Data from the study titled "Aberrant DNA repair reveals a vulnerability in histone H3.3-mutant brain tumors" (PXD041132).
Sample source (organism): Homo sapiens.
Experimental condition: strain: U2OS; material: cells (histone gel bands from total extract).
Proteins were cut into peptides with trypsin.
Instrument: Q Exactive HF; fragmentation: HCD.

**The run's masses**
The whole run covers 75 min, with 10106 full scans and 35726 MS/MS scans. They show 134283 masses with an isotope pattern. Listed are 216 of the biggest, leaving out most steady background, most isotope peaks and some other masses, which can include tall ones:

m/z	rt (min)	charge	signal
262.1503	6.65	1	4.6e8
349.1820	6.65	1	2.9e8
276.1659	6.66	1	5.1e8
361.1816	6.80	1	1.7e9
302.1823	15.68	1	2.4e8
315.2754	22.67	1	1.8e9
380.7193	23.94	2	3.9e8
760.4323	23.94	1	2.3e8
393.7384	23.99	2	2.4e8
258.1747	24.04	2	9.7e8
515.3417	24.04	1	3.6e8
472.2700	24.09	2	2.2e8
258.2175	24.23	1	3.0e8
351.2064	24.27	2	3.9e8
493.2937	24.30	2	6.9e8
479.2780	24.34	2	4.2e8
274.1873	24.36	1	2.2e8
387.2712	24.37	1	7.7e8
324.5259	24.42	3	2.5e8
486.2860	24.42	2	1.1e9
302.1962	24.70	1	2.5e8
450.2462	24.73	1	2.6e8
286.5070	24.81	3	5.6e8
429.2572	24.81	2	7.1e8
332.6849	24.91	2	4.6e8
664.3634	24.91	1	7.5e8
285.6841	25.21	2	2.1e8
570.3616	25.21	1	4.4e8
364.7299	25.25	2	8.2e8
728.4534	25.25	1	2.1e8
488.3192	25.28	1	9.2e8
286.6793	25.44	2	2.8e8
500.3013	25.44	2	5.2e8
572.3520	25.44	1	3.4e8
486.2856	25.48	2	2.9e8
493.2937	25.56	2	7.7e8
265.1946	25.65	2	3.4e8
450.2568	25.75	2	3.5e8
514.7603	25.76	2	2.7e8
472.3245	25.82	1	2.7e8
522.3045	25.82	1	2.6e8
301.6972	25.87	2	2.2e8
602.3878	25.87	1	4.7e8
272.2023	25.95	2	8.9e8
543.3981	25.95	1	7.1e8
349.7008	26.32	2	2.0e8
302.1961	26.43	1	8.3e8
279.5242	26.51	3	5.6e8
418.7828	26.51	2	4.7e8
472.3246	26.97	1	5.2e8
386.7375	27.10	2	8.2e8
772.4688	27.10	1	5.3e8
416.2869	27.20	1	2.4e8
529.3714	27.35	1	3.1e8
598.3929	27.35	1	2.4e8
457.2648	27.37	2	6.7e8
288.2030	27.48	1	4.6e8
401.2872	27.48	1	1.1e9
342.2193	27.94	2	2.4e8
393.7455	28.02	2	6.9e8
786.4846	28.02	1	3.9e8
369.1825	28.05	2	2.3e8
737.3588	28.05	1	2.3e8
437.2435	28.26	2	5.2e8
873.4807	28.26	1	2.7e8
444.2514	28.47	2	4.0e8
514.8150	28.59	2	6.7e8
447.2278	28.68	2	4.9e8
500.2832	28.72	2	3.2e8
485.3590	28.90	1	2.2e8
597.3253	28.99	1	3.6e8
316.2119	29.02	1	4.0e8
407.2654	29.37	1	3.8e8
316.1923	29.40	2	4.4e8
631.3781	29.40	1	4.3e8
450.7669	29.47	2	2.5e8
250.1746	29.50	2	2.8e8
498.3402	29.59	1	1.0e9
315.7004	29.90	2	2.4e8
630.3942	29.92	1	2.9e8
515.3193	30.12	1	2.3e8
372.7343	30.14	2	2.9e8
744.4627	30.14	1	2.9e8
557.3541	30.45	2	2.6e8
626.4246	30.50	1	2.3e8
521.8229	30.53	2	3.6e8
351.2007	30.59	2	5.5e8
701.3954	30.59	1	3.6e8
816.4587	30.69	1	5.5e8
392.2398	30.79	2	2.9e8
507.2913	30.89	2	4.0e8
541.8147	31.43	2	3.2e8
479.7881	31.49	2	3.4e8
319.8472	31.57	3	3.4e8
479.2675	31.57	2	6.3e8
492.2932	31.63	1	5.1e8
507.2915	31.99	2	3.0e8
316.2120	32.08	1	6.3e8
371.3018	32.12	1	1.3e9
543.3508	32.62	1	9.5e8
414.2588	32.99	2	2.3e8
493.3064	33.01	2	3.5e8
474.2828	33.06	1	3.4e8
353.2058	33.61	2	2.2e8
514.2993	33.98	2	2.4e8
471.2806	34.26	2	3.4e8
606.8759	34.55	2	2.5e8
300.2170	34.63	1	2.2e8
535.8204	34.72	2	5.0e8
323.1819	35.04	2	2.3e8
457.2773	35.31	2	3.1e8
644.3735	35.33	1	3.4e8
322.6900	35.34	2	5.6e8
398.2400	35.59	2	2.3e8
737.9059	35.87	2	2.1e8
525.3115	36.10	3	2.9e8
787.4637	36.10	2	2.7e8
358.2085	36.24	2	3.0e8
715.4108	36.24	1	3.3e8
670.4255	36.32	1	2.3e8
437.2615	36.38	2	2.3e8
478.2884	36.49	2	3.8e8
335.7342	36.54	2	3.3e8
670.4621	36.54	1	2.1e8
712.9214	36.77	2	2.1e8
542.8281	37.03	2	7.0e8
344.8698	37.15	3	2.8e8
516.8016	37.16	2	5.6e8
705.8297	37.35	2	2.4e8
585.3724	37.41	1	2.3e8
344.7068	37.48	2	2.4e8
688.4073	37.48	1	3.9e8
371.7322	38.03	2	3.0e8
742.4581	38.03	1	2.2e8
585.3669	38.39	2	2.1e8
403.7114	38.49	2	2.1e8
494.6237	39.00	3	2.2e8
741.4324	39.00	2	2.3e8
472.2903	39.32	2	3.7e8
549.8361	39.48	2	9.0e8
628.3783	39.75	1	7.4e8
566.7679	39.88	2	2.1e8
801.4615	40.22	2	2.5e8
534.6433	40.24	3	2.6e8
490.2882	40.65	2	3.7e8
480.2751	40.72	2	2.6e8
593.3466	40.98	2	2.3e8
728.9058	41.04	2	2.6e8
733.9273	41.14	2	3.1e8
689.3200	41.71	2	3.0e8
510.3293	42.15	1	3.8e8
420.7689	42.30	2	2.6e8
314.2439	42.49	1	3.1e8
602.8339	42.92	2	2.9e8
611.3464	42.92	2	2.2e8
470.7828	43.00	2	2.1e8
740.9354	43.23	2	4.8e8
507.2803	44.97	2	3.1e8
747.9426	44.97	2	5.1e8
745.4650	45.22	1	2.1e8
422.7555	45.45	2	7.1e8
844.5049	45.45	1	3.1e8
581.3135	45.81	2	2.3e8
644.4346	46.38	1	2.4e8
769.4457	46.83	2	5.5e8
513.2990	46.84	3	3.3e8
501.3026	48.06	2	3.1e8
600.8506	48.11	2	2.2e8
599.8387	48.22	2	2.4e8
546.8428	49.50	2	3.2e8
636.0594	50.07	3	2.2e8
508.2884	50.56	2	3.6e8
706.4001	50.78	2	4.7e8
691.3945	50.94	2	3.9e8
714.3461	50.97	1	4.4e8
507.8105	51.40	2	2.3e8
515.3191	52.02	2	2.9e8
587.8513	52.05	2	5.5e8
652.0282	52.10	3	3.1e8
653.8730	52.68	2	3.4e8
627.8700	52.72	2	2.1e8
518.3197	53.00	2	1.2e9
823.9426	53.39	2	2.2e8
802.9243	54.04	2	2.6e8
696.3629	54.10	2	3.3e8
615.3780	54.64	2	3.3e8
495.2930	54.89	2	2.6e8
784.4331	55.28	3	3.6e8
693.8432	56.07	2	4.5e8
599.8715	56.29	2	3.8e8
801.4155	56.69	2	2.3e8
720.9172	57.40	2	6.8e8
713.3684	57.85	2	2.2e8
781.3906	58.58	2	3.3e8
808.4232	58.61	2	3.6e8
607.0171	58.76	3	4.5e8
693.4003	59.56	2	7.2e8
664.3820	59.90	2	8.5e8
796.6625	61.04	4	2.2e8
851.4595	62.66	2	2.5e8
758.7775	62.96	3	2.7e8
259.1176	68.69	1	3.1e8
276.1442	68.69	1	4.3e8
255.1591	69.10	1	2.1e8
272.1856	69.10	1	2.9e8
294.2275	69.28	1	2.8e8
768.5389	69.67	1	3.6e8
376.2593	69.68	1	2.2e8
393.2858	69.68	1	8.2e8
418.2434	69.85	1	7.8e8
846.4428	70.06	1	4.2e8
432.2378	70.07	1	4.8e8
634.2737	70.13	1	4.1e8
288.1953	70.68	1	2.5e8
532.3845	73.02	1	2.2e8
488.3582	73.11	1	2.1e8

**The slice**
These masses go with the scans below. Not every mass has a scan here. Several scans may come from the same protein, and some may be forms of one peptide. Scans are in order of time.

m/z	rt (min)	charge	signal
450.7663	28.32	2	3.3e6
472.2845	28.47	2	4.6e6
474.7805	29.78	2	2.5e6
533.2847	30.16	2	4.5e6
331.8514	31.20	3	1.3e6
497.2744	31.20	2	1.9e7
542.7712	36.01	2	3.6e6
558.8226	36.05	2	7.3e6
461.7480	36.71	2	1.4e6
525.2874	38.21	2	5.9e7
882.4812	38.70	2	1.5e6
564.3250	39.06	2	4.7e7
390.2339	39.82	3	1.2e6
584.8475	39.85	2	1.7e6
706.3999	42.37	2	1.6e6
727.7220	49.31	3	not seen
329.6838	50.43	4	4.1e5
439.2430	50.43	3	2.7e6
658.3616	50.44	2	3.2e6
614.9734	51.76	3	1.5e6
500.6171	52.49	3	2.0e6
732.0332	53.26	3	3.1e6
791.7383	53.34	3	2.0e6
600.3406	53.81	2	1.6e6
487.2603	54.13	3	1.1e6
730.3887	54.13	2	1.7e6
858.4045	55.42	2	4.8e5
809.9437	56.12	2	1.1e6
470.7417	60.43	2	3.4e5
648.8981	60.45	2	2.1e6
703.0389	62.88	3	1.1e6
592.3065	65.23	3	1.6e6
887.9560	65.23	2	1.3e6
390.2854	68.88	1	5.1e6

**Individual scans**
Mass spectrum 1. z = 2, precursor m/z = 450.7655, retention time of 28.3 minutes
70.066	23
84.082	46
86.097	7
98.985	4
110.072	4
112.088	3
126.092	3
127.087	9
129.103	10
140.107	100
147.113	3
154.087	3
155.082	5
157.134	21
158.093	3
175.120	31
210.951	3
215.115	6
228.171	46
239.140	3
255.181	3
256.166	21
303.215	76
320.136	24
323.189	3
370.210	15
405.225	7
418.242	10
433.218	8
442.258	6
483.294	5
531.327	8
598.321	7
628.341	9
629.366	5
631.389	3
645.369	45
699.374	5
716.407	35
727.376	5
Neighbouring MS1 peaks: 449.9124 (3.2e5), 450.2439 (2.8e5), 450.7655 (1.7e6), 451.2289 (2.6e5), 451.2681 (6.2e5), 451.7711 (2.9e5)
Suggested sequence: K[Propionyl]ANLDKR
How sure: 80%
Lower-ranked matches: [Propionyl]-KANLDKR, probability 10%
Fragment annotation (top candidate): 84.082 imm. K-NH3; 86.097 imm. L/I; 112.088 imm. R-NH3; 157.134 a1; 158.093 y1-NH3; 175.120 y1; 228.171 a2; 239.140 b2-NH3; 256.166 b2; 303.215 y2; 323.189 y5^2+; 370.210 b3; 418.242 y3; 442.258 precursor-NH3^2+; 483.294 b4; 531.327 y4; 598.321 b5; 628.341 y5-NH3; 645.369 y5; 699.374 y6-NH3; 716.407 y6

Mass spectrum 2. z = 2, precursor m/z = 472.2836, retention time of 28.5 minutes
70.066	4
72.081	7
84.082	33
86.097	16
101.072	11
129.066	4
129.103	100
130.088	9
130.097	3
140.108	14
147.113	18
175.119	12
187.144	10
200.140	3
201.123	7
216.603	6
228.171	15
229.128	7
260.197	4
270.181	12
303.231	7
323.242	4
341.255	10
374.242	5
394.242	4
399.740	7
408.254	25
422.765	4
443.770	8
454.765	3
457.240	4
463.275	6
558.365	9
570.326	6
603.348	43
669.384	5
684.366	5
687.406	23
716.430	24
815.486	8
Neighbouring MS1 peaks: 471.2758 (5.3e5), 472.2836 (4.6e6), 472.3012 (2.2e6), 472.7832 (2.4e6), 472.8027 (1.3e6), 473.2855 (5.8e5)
Suggested sequence: GAKEK[Propionyl]NLK
How sure: 90%
Fragment annotation: 84.082 imm. K-NH3; 86.097 imm. L/I; 101.072 a2; 129.066 b2; 129.103 y1-H2O; 130.088 y1-NH3; 147.113 y1; 260.197 y2; 374.242 y3; 399.740 y6-NH3^2+; 408.254 y6^2+; 443.770 y7^2+; 463.275 precursor-H2O^2+; 558.365 y4; 570.326 b5; 669.384 y5-H2O; 684.366 b6; 687.406 y5; 815.486 y6

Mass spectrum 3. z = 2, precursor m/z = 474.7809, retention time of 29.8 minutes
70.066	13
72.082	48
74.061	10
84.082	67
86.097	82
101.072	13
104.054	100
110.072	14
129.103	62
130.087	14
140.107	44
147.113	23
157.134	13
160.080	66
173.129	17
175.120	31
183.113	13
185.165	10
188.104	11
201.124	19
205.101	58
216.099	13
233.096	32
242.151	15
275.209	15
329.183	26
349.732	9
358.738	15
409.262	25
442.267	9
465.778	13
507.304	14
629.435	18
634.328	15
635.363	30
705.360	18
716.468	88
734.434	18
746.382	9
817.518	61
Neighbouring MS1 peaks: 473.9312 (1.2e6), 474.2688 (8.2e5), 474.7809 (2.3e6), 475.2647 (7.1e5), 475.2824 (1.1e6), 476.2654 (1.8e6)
Suggested sequence: MTSGK[Propionyl]IKK
How sure: 85%
Fragment annotation: 74.061 imm. T; 84.082 imm. K-NH3; 86.097 imm. L/I; 104.054 imm. M; 129.103 y1-H2O; 130.087 y1-NH3; 147.113 y1; 205.101 a2; 233.096 b2; 242.151 int. GK[Propionyl]; 275.209 y2; 329.183 int. SGK[Propionyl]; 349.732 y6-H2O^2+; 358.738 y6^2+; 409.262 y7^2+; 442.267 int. SGK[Propionyl]I; 465.778 precursor-H2O^2+; 629.435 y5; 716.468 y6; 817.518 y7

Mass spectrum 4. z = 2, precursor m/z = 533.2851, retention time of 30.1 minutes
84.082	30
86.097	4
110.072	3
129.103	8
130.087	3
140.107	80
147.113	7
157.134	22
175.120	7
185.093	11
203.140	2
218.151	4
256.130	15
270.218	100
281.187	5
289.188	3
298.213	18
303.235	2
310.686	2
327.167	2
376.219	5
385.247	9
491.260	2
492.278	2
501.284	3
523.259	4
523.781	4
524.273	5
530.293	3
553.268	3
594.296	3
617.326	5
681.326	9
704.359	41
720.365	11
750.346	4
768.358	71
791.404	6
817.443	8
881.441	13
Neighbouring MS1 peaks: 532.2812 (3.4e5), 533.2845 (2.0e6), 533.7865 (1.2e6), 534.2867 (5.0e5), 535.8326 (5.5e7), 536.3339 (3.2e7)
Suggested sequence: K[Propionyl]LSSAM[Oxidation]SAAK
How sure: 90%
Fragment annotation: 84.082 imm. K-NH3; 86.097 imm. L/I; 129.103 y1-H2O; 130.087 y1-NH3; 147.113 y1; 157.134 a1; 218.151 y2; 270.218 a2; 281.187 b2-NH3; 289.188 y3; 298.213 b2; 376.219 y4; 385.247 b3; 501.284 precursor-CH4SO^2+; 523.259 y5; 530.293 y6-CH4SO; 594.296 y6; 617.326 y7-CH4SO; 681.326 y7; 704.359 y8-CH4SO; 750.346 y8-H2O; 768.358 y8; 817.443 y9-CH4SO; 881.441 y9

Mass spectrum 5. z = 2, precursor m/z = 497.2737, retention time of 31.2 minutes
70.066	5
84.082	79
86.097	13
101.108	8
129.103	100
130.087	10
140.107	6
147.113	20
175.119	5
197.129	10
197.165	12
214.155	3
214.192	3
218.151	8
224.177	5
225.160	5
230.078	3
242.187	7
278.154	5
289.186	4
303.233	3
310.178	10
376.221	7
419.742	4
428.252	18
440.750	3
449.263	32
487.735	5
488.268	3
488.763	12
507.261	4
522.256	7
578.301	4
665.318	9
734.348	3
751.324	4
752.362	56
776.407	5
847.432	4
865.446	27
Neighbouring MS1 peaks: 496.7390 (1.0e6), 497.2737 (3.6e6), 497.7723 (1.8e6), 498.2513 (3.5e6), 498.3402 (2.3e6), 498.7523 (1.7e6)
Relative to scan 4, this peptide measures about 72.02 Da lighter. The peaks in common include that scan's y1, y2, y3 and y4.
Suggested sequence: KLSSAMSAAK
How sure: 99%
Fragment annotation: 84.082 imm. K-NH3; 86.097 imm. L/I; 101.108 a1; 129.103 y1-H2O; 130.087 y1-NH3; 147.113 y1; 214.192 a2; 218.151 y2; 224.177 b2-H2O; 225.160 b2-NH3; 242.187 b2; 289.186 y3; 376.221 y4; 488.268 precursor-H2O^2+; 488.763 precursor-NH3^2+; 507.261 y5; 578.301 y6; 734.348 y8-H2O; 752.362 y8; 776.407 b8; 847.432 b9; 865.446 y9

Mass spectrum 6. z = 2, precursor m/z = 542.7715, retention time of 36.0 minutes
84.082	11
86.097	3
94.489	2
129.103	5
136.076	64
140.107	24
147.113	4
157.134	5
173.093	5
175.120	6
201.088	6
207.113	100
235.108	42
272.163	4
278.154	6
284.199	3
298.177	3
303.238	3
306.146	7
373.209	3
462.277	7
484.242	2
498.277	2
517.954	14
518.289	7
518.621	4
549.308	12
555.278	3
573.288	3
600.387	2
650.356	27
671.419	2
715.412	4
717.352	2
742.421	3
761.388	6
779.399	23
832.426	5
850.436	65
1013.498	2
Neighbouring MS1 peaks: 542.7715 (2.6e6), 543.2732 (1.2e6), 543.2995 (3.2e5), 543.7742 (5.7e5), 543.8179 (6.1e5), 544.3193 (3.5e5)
Suggested sequence: AYAETSK[Propionyl]MK
How sure: 90%
Fragment annotation: 84.082 imm. K-NH3; 129.103 y1-H2O; 136.076 imm. Y; 147.113 y1; 173.093 int. AE-CO; 201.088 int. AE; 207.113 a2; 235.108 b2; 272.163 int. SK[Propionyl]; 278.154 y2; 306.146 b3; 373.209 int. TSK[Propionyl]; 462.277 y3; 549.308 y4; 650.356 y5; 761.388 y6-H2O; 779.399 y6; 832.426 y7-H2O; 850.436 y7; 1013.498 y8

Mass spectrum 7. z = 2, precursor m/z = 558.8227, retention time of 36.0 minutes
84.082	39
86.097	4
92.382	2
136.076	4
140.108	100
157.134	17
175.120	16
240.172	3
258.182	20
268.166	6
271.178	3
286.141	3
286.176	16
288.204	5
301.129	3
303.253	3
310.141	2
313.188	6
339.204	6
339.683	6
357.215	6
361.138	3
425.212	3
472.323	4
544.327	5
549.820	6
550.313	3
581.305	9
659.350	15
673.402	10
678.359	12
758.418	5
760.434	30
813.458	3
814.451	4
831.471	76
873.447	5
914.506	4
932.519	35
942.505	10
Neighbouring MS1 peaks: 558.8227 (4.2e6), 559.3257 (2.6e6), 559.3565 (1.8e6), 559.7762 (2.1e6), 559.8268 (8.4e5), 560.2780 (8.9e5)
Suggested sequence: K[Propionyl]TASNSK[Propionyl]LR
How sure: 80%
Lower-ranked matches: [Propionyl]-KTASNSK[Propionyl]LR, probability 5%
Fragment annotation (top candidate): 86.097 imm. L/I; 157.134 a1; 175.120 y1; 258.182 a2; 268.166 b2-H2O; 271.178 y2-NH3; 286.176 b2; 288.204 y2; 339.204 b3-H2O; 357.215 b3; 472.323 y3; 549.820 precursor-H2O^2+; 550.313 precursor-NH3^2+; 673.402 y5; 760.434 y6; 813.458 y7-H2O; 814.451 y7-NH3; 831.471 y7; 914.506 y8-H2O; 932.519 y8

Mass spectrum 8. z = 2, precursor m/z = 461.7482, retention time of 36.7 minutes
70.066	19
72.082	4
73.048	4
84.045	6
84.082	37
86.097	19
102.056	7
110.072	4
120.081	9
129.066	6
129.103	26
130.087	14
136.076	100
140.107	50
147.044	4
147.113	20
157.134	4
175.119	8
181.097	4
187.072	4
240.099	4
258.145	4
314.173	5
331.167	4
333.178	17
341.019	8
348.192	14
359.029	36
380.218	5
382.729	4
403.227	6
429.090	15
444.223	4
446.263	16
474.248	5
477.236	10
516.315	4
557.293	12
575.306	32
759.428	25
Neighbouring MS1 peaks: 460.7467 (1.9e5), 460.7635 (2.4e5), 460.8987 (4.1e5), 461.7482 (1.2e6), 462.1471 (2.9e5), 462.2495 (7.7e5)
Suggested sequence: YK[Propionyl]ELGEK
How sure: 90%
Fragment annotation: 84.045 imm. E-H2O; 84.082 imm. K-NH3; 86.097 imm. L/I; 102.056 imm. E; 129.103 y1-H2O; 130.087 y1-NH3; 136.076 imm. Y; 147.113 y1; 187.072 int. GE; 258.145 y2-H2O; 314.173 int. K[Propionyl]E; 331.167 b2-NH3; 333.178 y3; 348.192 b2; 380.218 y6^2+; 446.263 y4; 477.236 b3; 557.293 y5-H2O; 575.306 y5; 759.428 y6

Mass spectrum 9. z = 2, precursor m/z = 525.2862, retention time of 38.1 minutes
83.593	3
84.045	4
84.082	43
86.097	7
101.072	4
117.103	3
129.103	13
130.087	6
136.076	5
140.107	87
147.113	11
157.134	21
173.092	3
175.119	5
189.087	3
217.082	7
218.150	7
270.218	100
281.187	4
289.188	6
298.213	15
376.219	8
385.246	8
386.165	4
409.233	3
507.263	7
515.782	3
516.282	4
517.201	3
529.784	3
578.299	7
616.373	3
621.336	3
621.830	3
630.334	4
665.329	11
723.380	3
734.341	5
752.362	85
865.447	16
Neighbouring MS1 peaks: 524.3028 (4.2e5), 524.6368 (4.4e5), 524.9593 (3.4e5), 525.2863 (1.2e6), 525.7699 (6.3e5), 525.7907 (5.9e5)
Compared with scan 4, this peptide measures about 16.00 Da lighter. The peaks in common include that scan's b2, b3, y1, y2, y3 and y4. Shifted by that mass: that scan's y5 to 507.263, y6 to 578.299, y7 to 665.329, y8 to 752.362, y9 to 865.447.
Suggested sequence: K[Propionyl]LSSAMSAAK
How sure: 90%
Fragment annotation: 84.082 imm. K-NH3; 86.097 imm. L/I; 129.103 y1-H2O; 130.087 y1-NH3; 147.113 y1; 157.134 a1; 218.150 y2; 270.218 a2; 281.187 b2-NH3; 289.188 y3; 298.213 b2; 376.219 y4; 385.246 b3; 507.263 y5; 516.282 precursor-H2O^2+; 578.299 y6; 665.329 y7; 752.362 y8; 865.447 y9

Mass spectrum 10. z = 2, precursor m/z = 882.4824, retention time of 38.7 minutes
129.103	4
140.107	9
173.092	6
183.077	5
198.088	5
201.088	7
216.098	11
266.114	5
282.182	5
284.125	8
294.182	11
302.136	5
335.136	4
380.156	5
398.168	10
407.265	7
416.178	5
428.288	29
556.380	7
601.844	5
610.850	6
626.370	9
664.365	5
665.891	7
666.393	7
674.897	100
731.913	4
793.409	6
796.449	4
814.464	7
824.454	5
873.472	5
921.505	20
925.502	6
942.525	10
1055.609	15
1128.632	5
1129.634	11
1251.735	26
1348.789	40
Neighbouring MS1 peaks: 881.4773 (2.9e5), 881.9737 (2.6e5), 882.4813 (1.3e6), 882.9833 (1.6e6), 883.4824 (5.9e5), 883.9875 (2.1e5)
Suggested sequence: EATNPPVIQEEKPK[Propionyl]K
How sure: 85%
Fragment annotation: 129.103 y1-H2O; 173.092 a2; 183.077 b2-H2O; 198.088 int. TN-H2O; 201.088 b2; 216.098 int. TN; 282.182 int. PK[Propionyl]; 284.125 b3-H2O; 294.182 int. PPV; 302.136 b3; 398.168 b4-H2O; 407.265 int. PPVI; 416.178 b4; 428.288 y3; 556.380 y4; 626.370 y10^2+; 664.365 int. PPVIQE; 665.891 y11-H2O^2+; 666.393 y11-H2O^2+ isotope; 674.897 y11^2+; 731.913 y12^2+; 796.449 y6-H2O; 814.464 y6; 873.472 precursor-H2O^2+; 925.502 y7-NH3; 942.525 y7; 1055.609 y8; 1251.735 y10; 1348.789 y11

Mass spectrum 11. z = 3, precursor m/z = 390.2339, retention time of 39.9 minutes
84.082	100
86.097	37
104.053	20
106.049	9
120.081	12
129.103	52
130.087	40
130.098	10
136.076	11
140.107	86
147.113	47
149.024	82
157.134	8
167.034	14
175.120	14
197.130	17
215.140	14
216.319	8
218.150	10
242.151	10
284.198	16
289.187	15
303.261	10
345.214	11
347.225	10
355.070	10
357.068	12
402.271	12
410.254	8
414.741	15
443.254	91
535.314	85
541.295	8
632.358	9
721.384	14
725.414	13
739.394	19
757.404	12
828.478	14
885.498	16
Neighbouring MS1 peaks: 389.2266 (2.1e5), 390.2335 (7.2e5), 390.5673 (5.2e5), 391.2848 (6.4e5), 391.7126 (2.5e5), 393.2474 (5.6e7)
Suggested sequence: VK[Propionyl]GPVRMPTK
How sure: 90%
Fragment annotation: 84.082 imm. K-NH3; 104.053 imm. M; 129.103 y1-H2O; 130.087 y1-NH3; 147.113 y1; 284.198 b2; 345.214 y3; 347.225 b6^2+; 410.254 int. GPVR; 414.741 y7^2+; 443.254 y8^2+; 535.314 y9^2+; 632.358 y5; 828.478 y7; 885.498 y8

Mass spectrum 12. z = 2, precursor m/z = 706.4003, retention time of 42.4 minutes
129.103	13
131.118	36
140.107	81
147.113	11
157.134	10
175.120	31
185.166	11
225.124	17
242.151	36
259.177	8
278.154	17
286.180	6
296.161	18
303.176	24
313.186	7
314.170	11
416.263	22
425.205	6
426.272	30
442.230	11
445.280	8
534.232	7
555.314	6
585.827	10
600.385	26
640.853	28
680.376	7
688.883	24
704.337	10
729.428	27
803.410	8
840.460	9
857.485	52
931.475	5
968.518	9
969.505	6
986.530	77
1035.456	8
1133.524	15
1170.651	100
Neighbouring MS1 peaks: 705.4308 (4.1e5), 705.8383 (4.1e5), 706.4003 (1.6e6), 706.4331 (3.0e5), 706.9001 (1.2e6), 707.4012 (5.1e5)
Suggested sequence: LQK[Propionyl]EQEK[Propionyl]LQR
How sure: 90%
Fragment annotation: 175.120 y1; 225.124 b2-NH3; 242.151 b2; 296.161 int. K[Propionyl]E-H2O; 303.176 y2; 313.186 int. QK[Propionyl]; 314.170 int. K[Propionyl]E; 416.263 y3; 426.272 b3; 442.230 int. QK[Propionyl]E; 555.314 b4; 585.827 y8^2+; 600.385 y4; 640.853 y9-H2O^2+; 729.428 y5; 840.460 y6-NH3; 857.485 y6; 968.518 y7-H2O; 969.505 y7-NH3; 986.530 y7; 1170.651 y8

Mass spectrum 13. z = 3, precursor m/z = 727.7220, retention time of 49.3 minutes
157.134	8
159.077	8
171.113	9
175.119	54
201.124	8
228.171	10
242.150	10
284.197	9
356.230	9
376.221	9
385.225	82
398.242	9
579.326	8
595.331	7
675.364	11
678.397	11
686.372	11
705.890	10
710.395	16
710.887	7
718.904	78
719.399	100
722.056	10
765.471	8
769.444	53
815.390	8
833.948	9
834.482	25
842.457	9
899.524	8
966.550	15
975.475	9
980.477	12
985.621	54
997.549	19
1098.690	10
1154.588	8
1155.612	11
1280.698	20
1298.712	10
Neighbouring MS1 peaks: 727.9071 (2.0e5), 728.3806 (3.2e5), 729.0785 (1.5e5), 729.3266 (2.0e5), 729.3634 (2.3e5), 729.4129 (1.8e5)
Suggested sequence: no confident match

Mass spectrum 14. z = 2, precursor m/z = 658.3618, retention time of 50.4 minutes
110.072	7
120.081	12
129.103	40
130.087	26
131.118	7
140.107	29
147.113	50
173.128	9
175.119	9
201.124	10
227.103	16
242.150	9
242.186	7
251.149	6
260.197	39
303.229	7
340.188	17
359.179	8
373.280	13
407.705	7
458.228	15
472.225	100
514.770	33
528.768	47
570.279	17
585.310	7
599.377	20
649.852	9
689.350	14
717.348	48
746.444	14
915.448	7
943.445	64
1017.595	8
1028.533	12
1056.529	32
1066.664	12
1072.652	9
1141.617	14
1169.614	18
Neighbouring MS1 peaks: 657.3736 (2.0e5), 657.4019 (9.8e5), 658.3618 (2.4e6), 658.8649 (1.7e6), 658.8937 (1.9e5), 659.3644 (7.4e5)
Suggested sequence: FREHFPEILK
How sure: 99%
Fragment annotation: 110.072 imm. H; 120.081 imm. F; 129.103 y1-H2O; 130.087 y1-NH3; 147.113 y1; 227.103 int. PE; 242.186 y2-H2O; 260.197 y2; 340.188 int. PEI; 359.179 b5^2+; 373.280 y3; 407.705 b6^2+; 472.225 b7^2+; 528.768 b8^2+; 570.279 b4; 585.310 b9^2+; 599.377 y5; 649.852 precursor-NH3^2+; 689.350 a5; 717.348 b5; 746.444 y6; 915.448 a7; 943.445 b7; 1028.533 a8; 1056.529 b8; 1141.617 a9; 1169.614 b9

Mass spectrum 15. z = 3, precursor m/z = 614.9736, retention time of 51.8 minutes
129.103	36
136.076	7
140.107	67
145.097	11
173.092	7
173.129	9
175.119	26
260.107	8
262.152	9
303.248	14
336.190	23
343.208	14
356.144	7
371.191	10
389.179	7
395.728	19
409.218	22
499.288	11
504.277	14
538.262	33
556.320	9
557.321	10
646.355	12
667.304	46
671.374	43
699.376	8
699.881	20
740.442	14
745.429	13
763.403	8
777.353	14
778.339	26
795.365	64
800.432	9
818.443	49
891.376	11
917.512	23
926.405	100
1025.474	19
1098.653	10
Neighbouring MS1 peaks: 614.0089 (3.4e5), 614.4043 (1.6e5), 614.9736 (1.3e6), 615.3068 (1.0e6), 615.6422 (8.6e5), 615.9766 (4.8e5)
Suggested sequence: TAKGEK[Propionyl]FVMQEEFSR
How sure: 90%
Fragment annotation: 145.097 a2; 173.092 b2; 175.119 y1; 260.107 int. MQ; 262.152 y2; 336.190 b6^2+; 371.191 int. GEK[Propionyl]; 389.179 y6-H2O^2+; 409.218 y3; 499.288 int. KGEK[Propionyl]; 538.262 y4; 667.304 y5; 671.374 b6; 777.353 y6-H2O; 778.339 y6-NH3; 795.365 y6; 800.432 b7-H2O; 818.443 b7; 917.512 b8; 926.405 y7; 1025.474 y8

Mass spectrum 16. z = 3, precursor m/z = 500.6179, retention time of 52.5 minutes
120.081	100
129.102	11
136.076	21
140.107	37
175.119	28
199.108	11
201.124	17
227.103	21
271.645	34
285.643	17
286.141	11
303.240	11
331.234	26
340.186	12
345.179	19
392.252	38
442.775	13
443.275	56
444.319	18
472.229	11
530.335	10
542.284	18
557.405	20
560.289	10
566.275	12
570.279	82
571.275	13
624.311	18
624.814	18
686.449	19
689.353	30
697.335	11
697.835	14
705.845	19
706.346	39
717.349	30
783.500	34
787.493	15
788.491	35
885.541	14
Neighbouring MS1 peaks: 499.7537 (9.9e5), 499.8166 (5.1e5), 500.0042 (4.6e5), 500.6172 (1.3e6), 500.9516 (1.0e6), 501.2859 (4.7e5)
Relative to scan 14, this peptide measures about 184.12 Da heavier. The peaks in common include that scan's b4, b5 and b7^2+. Shifted by that mass: that scan's y1 to 331.234 (y2 here), y2 to 444.319 (y3 here), y3 to 557.405 (y4 here), y5 to 783.500 (y6 here).
Suggested sequence: FREHFPEILK[Propionyl]K
How sure: 75%
Lower-ranked matches: FREHFPEILKK[Propionyl], probability 15%
Fragment annotation (top candidate): 120.081 imm. F; 129.102 y1-H2O; 199.108 int. PE-CO; 227.103 int. PE; 285.643 b4^2+; 331.234 y2; 340.186 int. PEI; 392.252 y6^2+; 444.319 y3; 472.229 b7^2+; 542.284 a4; 557.405 y4; 570.279 b4; 686.449 y5; 689.353 a5; 717.349 b5; 783.500 y6

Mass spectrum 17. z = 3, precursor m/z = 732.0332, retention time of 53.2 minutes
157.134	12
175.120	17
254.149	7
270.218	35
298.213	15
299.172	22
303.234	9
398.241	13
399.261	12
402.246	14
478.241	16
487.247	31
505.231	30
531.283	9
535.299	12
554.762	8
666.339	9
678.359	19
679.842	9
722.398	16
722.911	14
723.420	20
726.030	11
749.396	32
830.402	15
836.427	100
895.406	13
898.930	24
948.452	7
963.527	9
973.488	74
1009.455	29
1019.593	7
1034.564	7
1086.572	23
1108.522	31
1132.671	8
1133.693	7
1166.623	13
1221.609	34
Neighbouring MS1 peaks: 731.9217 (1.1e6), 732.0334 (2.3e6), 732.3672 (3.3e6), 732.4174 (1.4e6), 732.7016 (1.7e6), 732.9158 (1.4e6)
Suggested sequence: K[Propionyl]NVHMNDNVLHSAFEVGAR
How sure: 80%
Lower-ranked matches: [Propionyl]-KNVHMNDNVLHSAFEVGAR, probability 10%
Fragment annotation (top candidate): 157.134 a1; 175.120 y1; 299.172 b2; 398.241 b3; 402.246 y4; 478.241 y9-H2O^2+; 487.247 y9^2+; 505.231 b8^2+; 535.299 b4; 554.762 b9^2+; 666.339 b5; 678.359 y6; 679.842 b11^2+; 726.030 precursor-H2O^3+; 749.396 y7; 830.402 y15^2+; 836.427 y8; 895.406 b7; 898.930 y16^2+; 973.488 y9; 1009.455 b8; 1086.572 y10; 1108.522 b9; 1221.609 b10

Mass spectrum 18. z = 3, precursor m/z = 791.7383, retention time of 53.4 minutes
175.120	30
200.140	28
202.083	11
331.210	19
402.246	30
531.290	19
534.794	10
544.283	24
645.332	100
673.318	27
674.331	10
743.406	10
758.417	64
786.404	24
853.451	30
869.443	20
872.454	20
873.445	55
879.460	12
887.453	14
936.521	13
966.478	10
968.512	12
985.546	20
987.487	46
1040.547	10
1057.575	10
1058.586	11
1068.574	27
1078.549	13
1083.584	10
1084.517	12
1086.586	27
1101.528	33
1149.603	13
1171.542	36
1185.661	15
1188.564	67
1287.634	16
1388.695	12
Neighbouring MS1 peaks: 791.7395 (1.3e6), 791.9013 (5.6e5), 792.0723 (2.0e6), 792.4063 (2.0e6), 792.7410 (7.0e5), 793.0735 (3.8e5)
Suggested sequence: AKPDFK[Propionyl]ELTVSNNDINEAGVR
How sure: 90%
Fragment annotation: 175.120 y1; 200.140 b2; 202.083 int. SN; 331.210 y3; 402.246 y4; 531.290 y5; 534.794 b9-H2O^2+; 645.332 y6; 673.318 int. PDFK[Propionyl]E; 743.406 b6; 758.417 y7; 786.404 int. PDFK[Propionyl]EL; 872.454 b7; 873.445 y8; 968.512 b8-NH3; 985.546 b8; 987.487 y9; 1058.586 a9; 1068.574 b9-H2O; 1086.586 b9; 1101.528 y10; 1171.542 y11-NH3; 1185.661 b10; 1188.564 y11; 1287.634 y12

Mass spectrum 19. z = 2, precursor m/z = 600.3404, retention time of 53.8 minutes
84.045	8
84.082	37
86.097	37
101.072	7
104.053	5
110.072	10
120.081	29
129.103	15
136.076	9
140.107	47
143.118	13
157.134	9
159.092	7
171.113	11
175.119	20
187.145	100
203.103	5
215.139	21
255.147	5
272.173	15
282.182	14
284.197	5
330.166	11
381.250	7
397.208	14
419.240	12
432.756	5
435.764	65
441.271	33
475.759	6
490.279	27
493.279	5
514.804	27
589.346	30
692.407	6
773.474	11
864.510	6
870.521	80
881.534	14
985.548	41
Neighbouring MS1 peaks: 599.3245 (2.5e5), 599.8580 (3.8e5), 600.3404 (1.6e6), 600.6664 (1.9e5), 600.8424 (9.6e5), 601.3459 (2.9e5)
Suggested sequence: TIDPK[Propionyl]VAFPR
How sure: 90%
Fragment annotation: 86.097 imm. L/I; 120.081 imm. F; 143.118 int. VA-CO; 171.113 int. VA; 175.119 y1; 187.145 a2; 215.139 b2; 255.147 y2-NH3; 272.173 y2; 282.182 int. PK[Propionyl]; 284.197 int. K[Propionyl]V; 330.166 b3; 381.250 int. PK[Propionyl]V; 397.208 int. DPK[Propionyl]; 419.240 y3; 435.764 y7^2+; 490.279 y4; 493.279 y8^2+; 589.346 y5; 773.474 y6; 870.521 y7; 985.548 y8

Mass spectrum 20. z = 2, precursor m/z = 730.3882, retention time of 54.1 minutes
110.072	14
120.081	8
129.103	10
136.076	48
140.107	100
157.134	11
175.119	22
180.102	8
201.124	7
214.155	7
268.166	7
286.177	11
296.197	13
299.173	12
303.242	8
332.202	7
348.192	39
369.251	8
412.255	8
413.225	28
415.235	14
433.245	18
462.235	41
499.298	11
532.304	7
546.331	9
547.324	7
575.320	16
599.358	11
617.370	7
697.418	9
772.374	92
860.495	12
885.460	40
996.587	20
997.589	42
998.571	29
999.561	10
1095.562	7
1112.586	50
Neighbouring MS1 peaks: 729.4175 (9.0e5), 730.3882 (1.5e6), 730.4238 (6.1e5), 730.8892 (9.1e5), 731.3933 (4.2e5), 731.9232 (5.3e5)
Suggested sequence: YK[Propionyl]NILPFDHTR
How sure: 90%
Fragment annotation: 110.072 imm. H; 120.081 imm. F; 136.076 imm. Y; 175.119 y1; 299.173 int. K[Propionyl]N; 348.192 b2; 412.255 int. K[Propionyl]NI; 413.225 y3; 462.235 b3; 547.324 a4; 575.320 b4; 772.374 y6; 885.460 y7; 1095.562 y9-NH3; 1112.586 y9

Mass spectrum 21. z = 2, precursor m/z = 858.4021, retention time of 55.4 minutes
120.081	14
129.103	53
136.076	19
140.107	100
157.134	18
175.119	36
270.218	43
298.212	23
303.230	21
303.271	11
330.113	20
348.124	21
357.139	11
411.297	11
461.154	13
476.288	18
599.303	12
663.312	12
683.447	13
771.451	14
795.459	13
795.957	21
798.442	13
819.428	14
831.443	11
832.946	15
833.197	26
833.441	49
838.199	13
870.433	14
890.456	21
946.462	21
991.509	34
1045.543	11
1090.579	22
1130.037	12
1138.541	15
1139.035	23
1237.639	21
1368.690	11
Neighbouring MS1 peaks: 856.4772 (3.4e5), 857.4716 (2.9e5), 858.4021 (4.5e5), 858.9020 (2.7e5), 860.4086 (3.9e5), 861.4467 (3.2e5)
Suggested sequence: DMTMFVTASK[Propionyl]DNTAK
How sure: 35%
Fragment annotation: 120.081 imm. F; 129.103 y1-H2O; 330.113 b3-H2O; 348.124 b3; 461.154 b4-H2O; 819.428 y7; 890.456 y8; 991.509 y9; 1090.579 y10; 1237.639 y11; 1368.690 y12

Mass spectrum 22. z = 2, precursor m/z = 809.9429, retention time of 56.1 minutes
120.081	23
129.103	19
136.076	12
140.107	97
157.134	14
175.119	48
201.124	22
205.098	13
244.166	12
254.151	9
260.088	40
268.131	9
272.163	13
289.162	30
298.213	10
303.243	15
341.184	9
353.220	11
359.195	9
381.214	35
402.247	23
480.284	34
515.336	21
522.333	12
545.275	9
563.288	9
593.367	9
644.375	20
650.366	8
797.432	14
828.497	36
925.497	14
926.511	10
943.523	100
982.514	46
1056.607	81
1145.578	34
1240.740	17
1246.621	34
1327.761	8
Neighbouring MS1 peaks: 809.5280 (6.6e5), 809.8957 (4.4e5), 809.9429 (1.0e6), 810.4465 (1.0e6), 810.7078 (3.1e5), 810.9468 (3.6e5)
Suggested sequence: FGSSK[Propionyl]IDK[Propionyl]ELINR
How sure: 90%
Fragment annotation: 120.081 imm. F; 175.119 y1; 205.098 b2; 244.166 int. SK[Propionyl]-CO; 254.151 int. SK[Propionyl]-H2O; 272.163 int. SK[Propionyl]; 289.162 y2; 298.213 int. K[Propionyl]I; 341.184 int. SSK[Propionyl]-H2O; 359.195 int. SSK[Propionyl]; 402.247 y3; 515.336 y4; 545.275 b5-H2O; 563.288 b5; 644.375 y5; 828.497 y6; 943.523 y7; 1056.607 y8; 1240.740 y9; 1327.761 y10

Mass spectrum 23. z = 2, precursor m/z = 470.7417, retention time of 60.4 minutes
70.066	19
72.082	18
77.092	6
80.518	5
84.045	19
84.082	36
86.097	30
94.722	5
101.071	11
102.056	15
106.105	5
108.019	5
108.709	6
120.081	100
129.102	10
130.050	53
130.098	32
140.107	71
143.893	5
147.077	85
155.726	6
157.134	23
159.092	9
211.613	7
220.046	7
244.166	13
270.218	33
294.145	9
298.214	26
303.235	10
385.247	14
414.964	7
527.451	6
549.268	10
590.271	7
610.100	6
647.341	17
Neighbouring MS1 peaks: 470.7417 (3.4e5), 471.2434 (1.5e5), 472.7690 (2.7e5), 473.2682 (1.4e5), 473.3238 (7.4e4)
Suggested sequence: K[Propionyl]LSFDFQ
How sure: 80%
Lower-ranked matches: [Propionyl]-KLSFDFQ, probability 5%
Fragment annotation (top candidate): 84.045 imm. Q-NH3; 86.097 imm. L/I; 101.071 imm. Q; 120.081 imm. F; 130.050 y1-NH3; 147.077 y1; 157.134 a1; 270.218 a2; 294.145 y2; 298.214 b2; 385.247 b3; 647.341 b5

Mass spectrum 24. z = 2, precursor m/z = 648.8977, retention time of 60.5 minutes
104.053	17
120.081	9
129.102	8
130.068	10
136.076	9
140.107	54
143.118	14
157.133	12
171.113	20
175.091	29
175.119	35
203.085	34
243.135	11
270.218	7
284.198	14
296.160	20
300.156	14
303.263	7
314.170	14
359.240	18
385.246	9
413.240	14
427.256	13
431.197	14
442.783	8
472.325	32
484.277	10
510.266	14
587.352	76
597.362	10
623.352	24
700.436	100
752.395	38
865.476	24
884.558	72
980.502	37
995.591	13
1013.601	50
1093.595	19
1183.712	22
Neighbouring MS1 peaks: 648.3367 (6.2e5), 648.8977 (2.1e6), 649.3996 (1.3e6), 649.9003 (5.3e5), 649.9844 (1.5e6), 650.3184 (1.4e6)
Suggested sequence: LGLEK[Propionyl]LDLK[Propionyl]R
How sure: 90%
Fragment annotation: 143.118 a2; 171.113 b2; 175.119 y1; 243.135 int. LE; 284.198 b3; 296.160 int. EK[Propionyl]-H2O; 300.156 int. GLE; 314.170 int. EK[Propionyl]; 359.240 y2; 385.246 a4; 413.240 b4; 427.256 int. LEK[Propionyl]; 442.783 y6^2+; 472.325 y3; 484.277 int. GLEK[Propionyl]; 587.352 y4; 597.362 b5; 700.436 y5; 884.558 y6; 995.591 y7-H2O; 1013.601 y7; 1183.712 y9

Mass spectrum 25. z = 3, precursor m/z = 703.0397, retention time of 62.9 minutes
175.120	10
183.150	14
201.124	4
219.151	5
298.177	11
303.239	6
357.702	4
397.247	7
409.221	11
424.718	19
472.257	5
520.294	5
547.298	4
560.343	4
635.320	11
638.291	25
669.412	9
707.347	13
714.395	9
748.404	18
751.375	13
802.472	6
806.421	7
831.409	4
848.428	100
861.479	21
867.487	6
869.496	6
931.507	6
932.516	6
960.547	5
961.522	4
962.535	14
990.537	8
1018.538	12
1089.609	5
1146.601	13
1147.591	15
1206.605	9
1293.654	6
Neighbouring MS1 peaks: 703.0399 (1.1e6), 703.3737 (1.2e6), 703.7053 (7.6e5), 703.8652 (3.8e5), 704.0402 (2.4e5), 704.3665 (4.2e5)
Suggested sequence: NKTWK[Propionyl]FVEGLPINDFSR
How sure: 85%
Fragment annotation: 175.120 y1; 357.702 b5^2+; 409.221 y3; 424.718 y7^2+; 472.257 b7-NH3^2+; 638.291 y5; 714.395 b5; 751.375 y6; 831.409 y7-NH3; 848.428 y7; 961.522 y8; 1018.538 y9; 1146.601 b9

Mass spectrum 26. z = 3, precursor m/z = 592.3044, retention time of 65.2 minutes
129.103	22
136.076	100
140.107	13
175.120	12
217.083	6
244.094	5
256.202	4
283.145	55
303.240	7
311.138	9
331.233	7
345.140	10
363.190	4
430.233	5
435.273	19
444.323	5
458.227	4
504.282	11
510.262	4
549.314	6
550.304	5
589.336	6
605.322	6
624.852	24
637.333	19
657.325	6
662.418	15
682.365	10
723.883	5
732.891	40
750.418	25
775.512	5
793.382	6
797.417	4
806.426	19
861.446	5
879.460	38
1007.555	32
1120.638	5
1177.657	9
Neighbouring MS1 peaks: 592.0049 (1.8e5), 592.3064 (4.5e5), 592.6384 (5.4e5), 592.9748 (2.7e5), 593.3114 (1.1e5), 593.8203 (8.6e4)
Suggested sequence: YFTDAGLKELSDFLR
How sure: 99%
Fragment annotation: 136.076 imm. Y; 175.120 y1; 217.083 int. TD; 244.094 int. DAG; 283.145 a2; 311.138 b2; 345.140 int. TDAG; 435.273 y3; 504.282 y8^2+; 550.304 y4; 589.336 y10^2+; 624.852 y11^2+; 637.333 y5; 682.365 y12^2+; 723.883 y13-H2O^2+; 732.891 y13^2+; 750.418 y6; 797.417 y14-H2O^2+; 806.426 y14^2+; 861.446 y7-H2O; 879.460 y7; 1007.555 y8; 1120.638 y9; 1177.657 y10

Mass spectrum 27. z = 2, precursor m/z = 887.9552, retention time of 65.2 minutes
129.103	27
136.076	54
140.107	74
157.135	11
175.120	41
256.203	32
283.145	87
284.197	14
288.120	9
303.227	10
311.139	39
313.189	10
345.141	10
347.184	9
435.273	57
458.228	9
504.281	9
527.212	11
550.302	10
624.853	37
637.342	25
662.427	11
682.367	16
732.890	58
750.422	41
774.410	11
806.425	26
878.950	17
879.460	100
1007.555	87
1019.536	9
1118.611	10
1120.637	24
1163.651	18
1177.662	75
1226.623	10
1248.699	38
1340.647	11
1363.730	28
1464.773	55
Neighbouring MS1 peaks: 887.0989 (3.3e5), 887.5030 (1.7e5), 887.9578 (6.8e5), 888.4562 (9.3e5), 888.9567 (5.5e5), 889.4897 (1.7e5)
Same neutral mass as scan 26, at another charge and at about the same time. The peaks in common include scan 26's y8, y8^2+, y9, y10, y11^2+, y12^2+, y13^2+ and y14^2+.
Suggested sequence: YFTDAGLKELSDFLR
How sure: 99%
Fragment annotation: 136.076 imm. Y; 175.120 y1; 283.145 a2; 288.120 int. TDA; 311.139 b2; 345.141 int. TDAG; 435.273 y3; 504.281 y8^2+; 527.212 b4; 550.302 y4; 624.853 y11^2+; 682.367 y12^2+; 732.890 y13^2+; 750.422 y6; 806.425 y14^2+; 878.950 precursor-H2O^2+; 879.460 y7; 1007.555 y8; 1120.637 y9; 1177.662 y10; 1248.699 y11; 1340.647 b12; 1363.730 y12; 1464.773 y13

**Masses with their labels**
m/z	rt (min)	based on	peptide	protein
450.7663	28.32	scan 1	K[Propionyl]ANLDKR (site uncertain)	BZW2
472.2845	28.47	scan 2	GAKEK[Propionyl]NLK	RPS20
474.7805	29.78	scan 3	MTSGK[Propionyl]IKK	PDIA3
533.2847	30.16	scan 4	K[Propionyl]LSSAM[Oxidation]SAAK	MDH1
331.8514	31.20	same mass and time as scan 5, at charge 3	KLSSAMSAAK	MDH1
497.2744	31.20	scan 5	KLSSAMSAAK	MDH1
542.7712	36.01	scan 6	AYAETSK[Propionyl]MK	MAGEB2
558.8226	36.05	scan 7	K[Propionyl]TASNSK[Propionyl]LR (site uncertain)	GFUS
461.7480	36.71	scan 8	YK[Propionyl]ELGEK	PDIA3
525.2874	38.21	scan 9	K[Propionyl]LSSAMSAAK	MDH1
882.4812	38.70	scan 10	EATNPPVIQEEKPK[Propionyl]K	PDIA3
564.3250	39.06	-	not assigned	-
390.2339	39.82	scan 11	VK[Propionyl]GPVRMPTK	RPS20
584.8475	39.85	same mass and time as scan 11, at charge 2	VK[Propionyl]GPVRMPTK	RPS20
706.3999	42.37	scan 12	LQK[Propionyl]EQEK[Propionyl]LQR	EIF4B
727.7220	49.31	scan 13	not assigned	-
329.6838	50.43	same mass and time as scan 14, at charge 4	FREHFPEILK	MAGEB2
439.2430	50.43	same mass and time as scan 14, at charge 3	FREHFPEILK	MAGEB2
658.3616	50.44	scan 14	FREHFPEILK	MAGEB2
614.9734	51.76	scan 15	TAKGEK[Propionyl]FVMQEEFSR	PDIA3
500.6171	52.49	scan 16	FREHFPEILK[Propionyl]K (site uncertain)	MAGEB2
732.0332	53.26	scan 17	K[Propionyl]NVHMNDNVLHSAFEVGAR (site uncertain)	GFUS
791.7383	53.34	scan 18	AKPDFK[Propionyl]ELTVSNNDINEAGVR	RNH1
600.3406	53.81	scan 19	TIDPK[Propionyl]VAFPR	MSI1 (or a close relative)
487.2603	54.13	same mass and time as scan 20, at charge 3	YK[Propionyl]NILPFDHTR	PTPN11
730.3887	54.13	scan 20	YK[Propionyl]NILPFDHTR	PTPN11
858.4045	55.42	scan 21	DMTMFVTASK[Propionyl]DNTAK (only a guess)	EIF3I, if the peptide is right
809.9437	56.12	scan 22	FGSSK[Propionyl]IDK[Propionyl]ELINR	WARS1
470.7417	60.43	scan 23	K[Propionyl]LSFDFQ (site uncertain)	WARS1
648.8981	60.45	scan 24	LGLEK[Propionyl]LDLK[Propionyl]R	IKBKG
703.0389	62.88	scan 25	NKTWK[Propionyl]FVEGLPINDFSR	MDH1
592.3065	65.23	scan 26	YFTDAGLKELSDFLR	BZW2
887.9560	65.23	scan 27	YFTDAGLKELSDFLR	BZW2
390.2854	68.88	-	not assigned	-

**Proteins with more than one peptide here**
- Scans 1, 26 and 27: 2 peptides of eIF5-mimic protein 1 (BZW2, Q9Y6E2). These scans cover residues 209-215 and 233-247 of its 419 residues.
- Scans 2 and 11: 2 peptides of Small ribosomal subunit protein uS10 (RPS20, P60866). These scans cover residues 42-59 of its 119 residues.
- Scans 3, 8, 10 and 15: 4 peptides of Protein disulfide-isomerase A3 (PDIA3, P30101). These scans cover residues 227-234, 330-344, 416-422 and 483-497 of its 505 residues.
- Scans 4, 5, 9 and 25: 2 peptides of Malate dehydrogenase, cytoplasmic (MDH1, P40925). These scans cover residues 239-248 and 294-310 of its 334 residues.
- Scans 6, 14 and 16: 3 peptides of Melanoma-associated antigen B2 (MAGEB2, O15479). These scans cover residues 145-155 and 279-287 of its 319 residues.
- Scans 7 and 17: 2 peptides of GDP-L-fucose synthase (GFUS, Q13630). These scans cover residues 89-107 and 282-290 of its 321 residues.
- Scans 22 and 23: 2 peptides of Tryptophan--tRNA ligase, cytoplasmic (WARS1, P23381). These scans cover residues 107-119 and 465-471 of its 471 residues.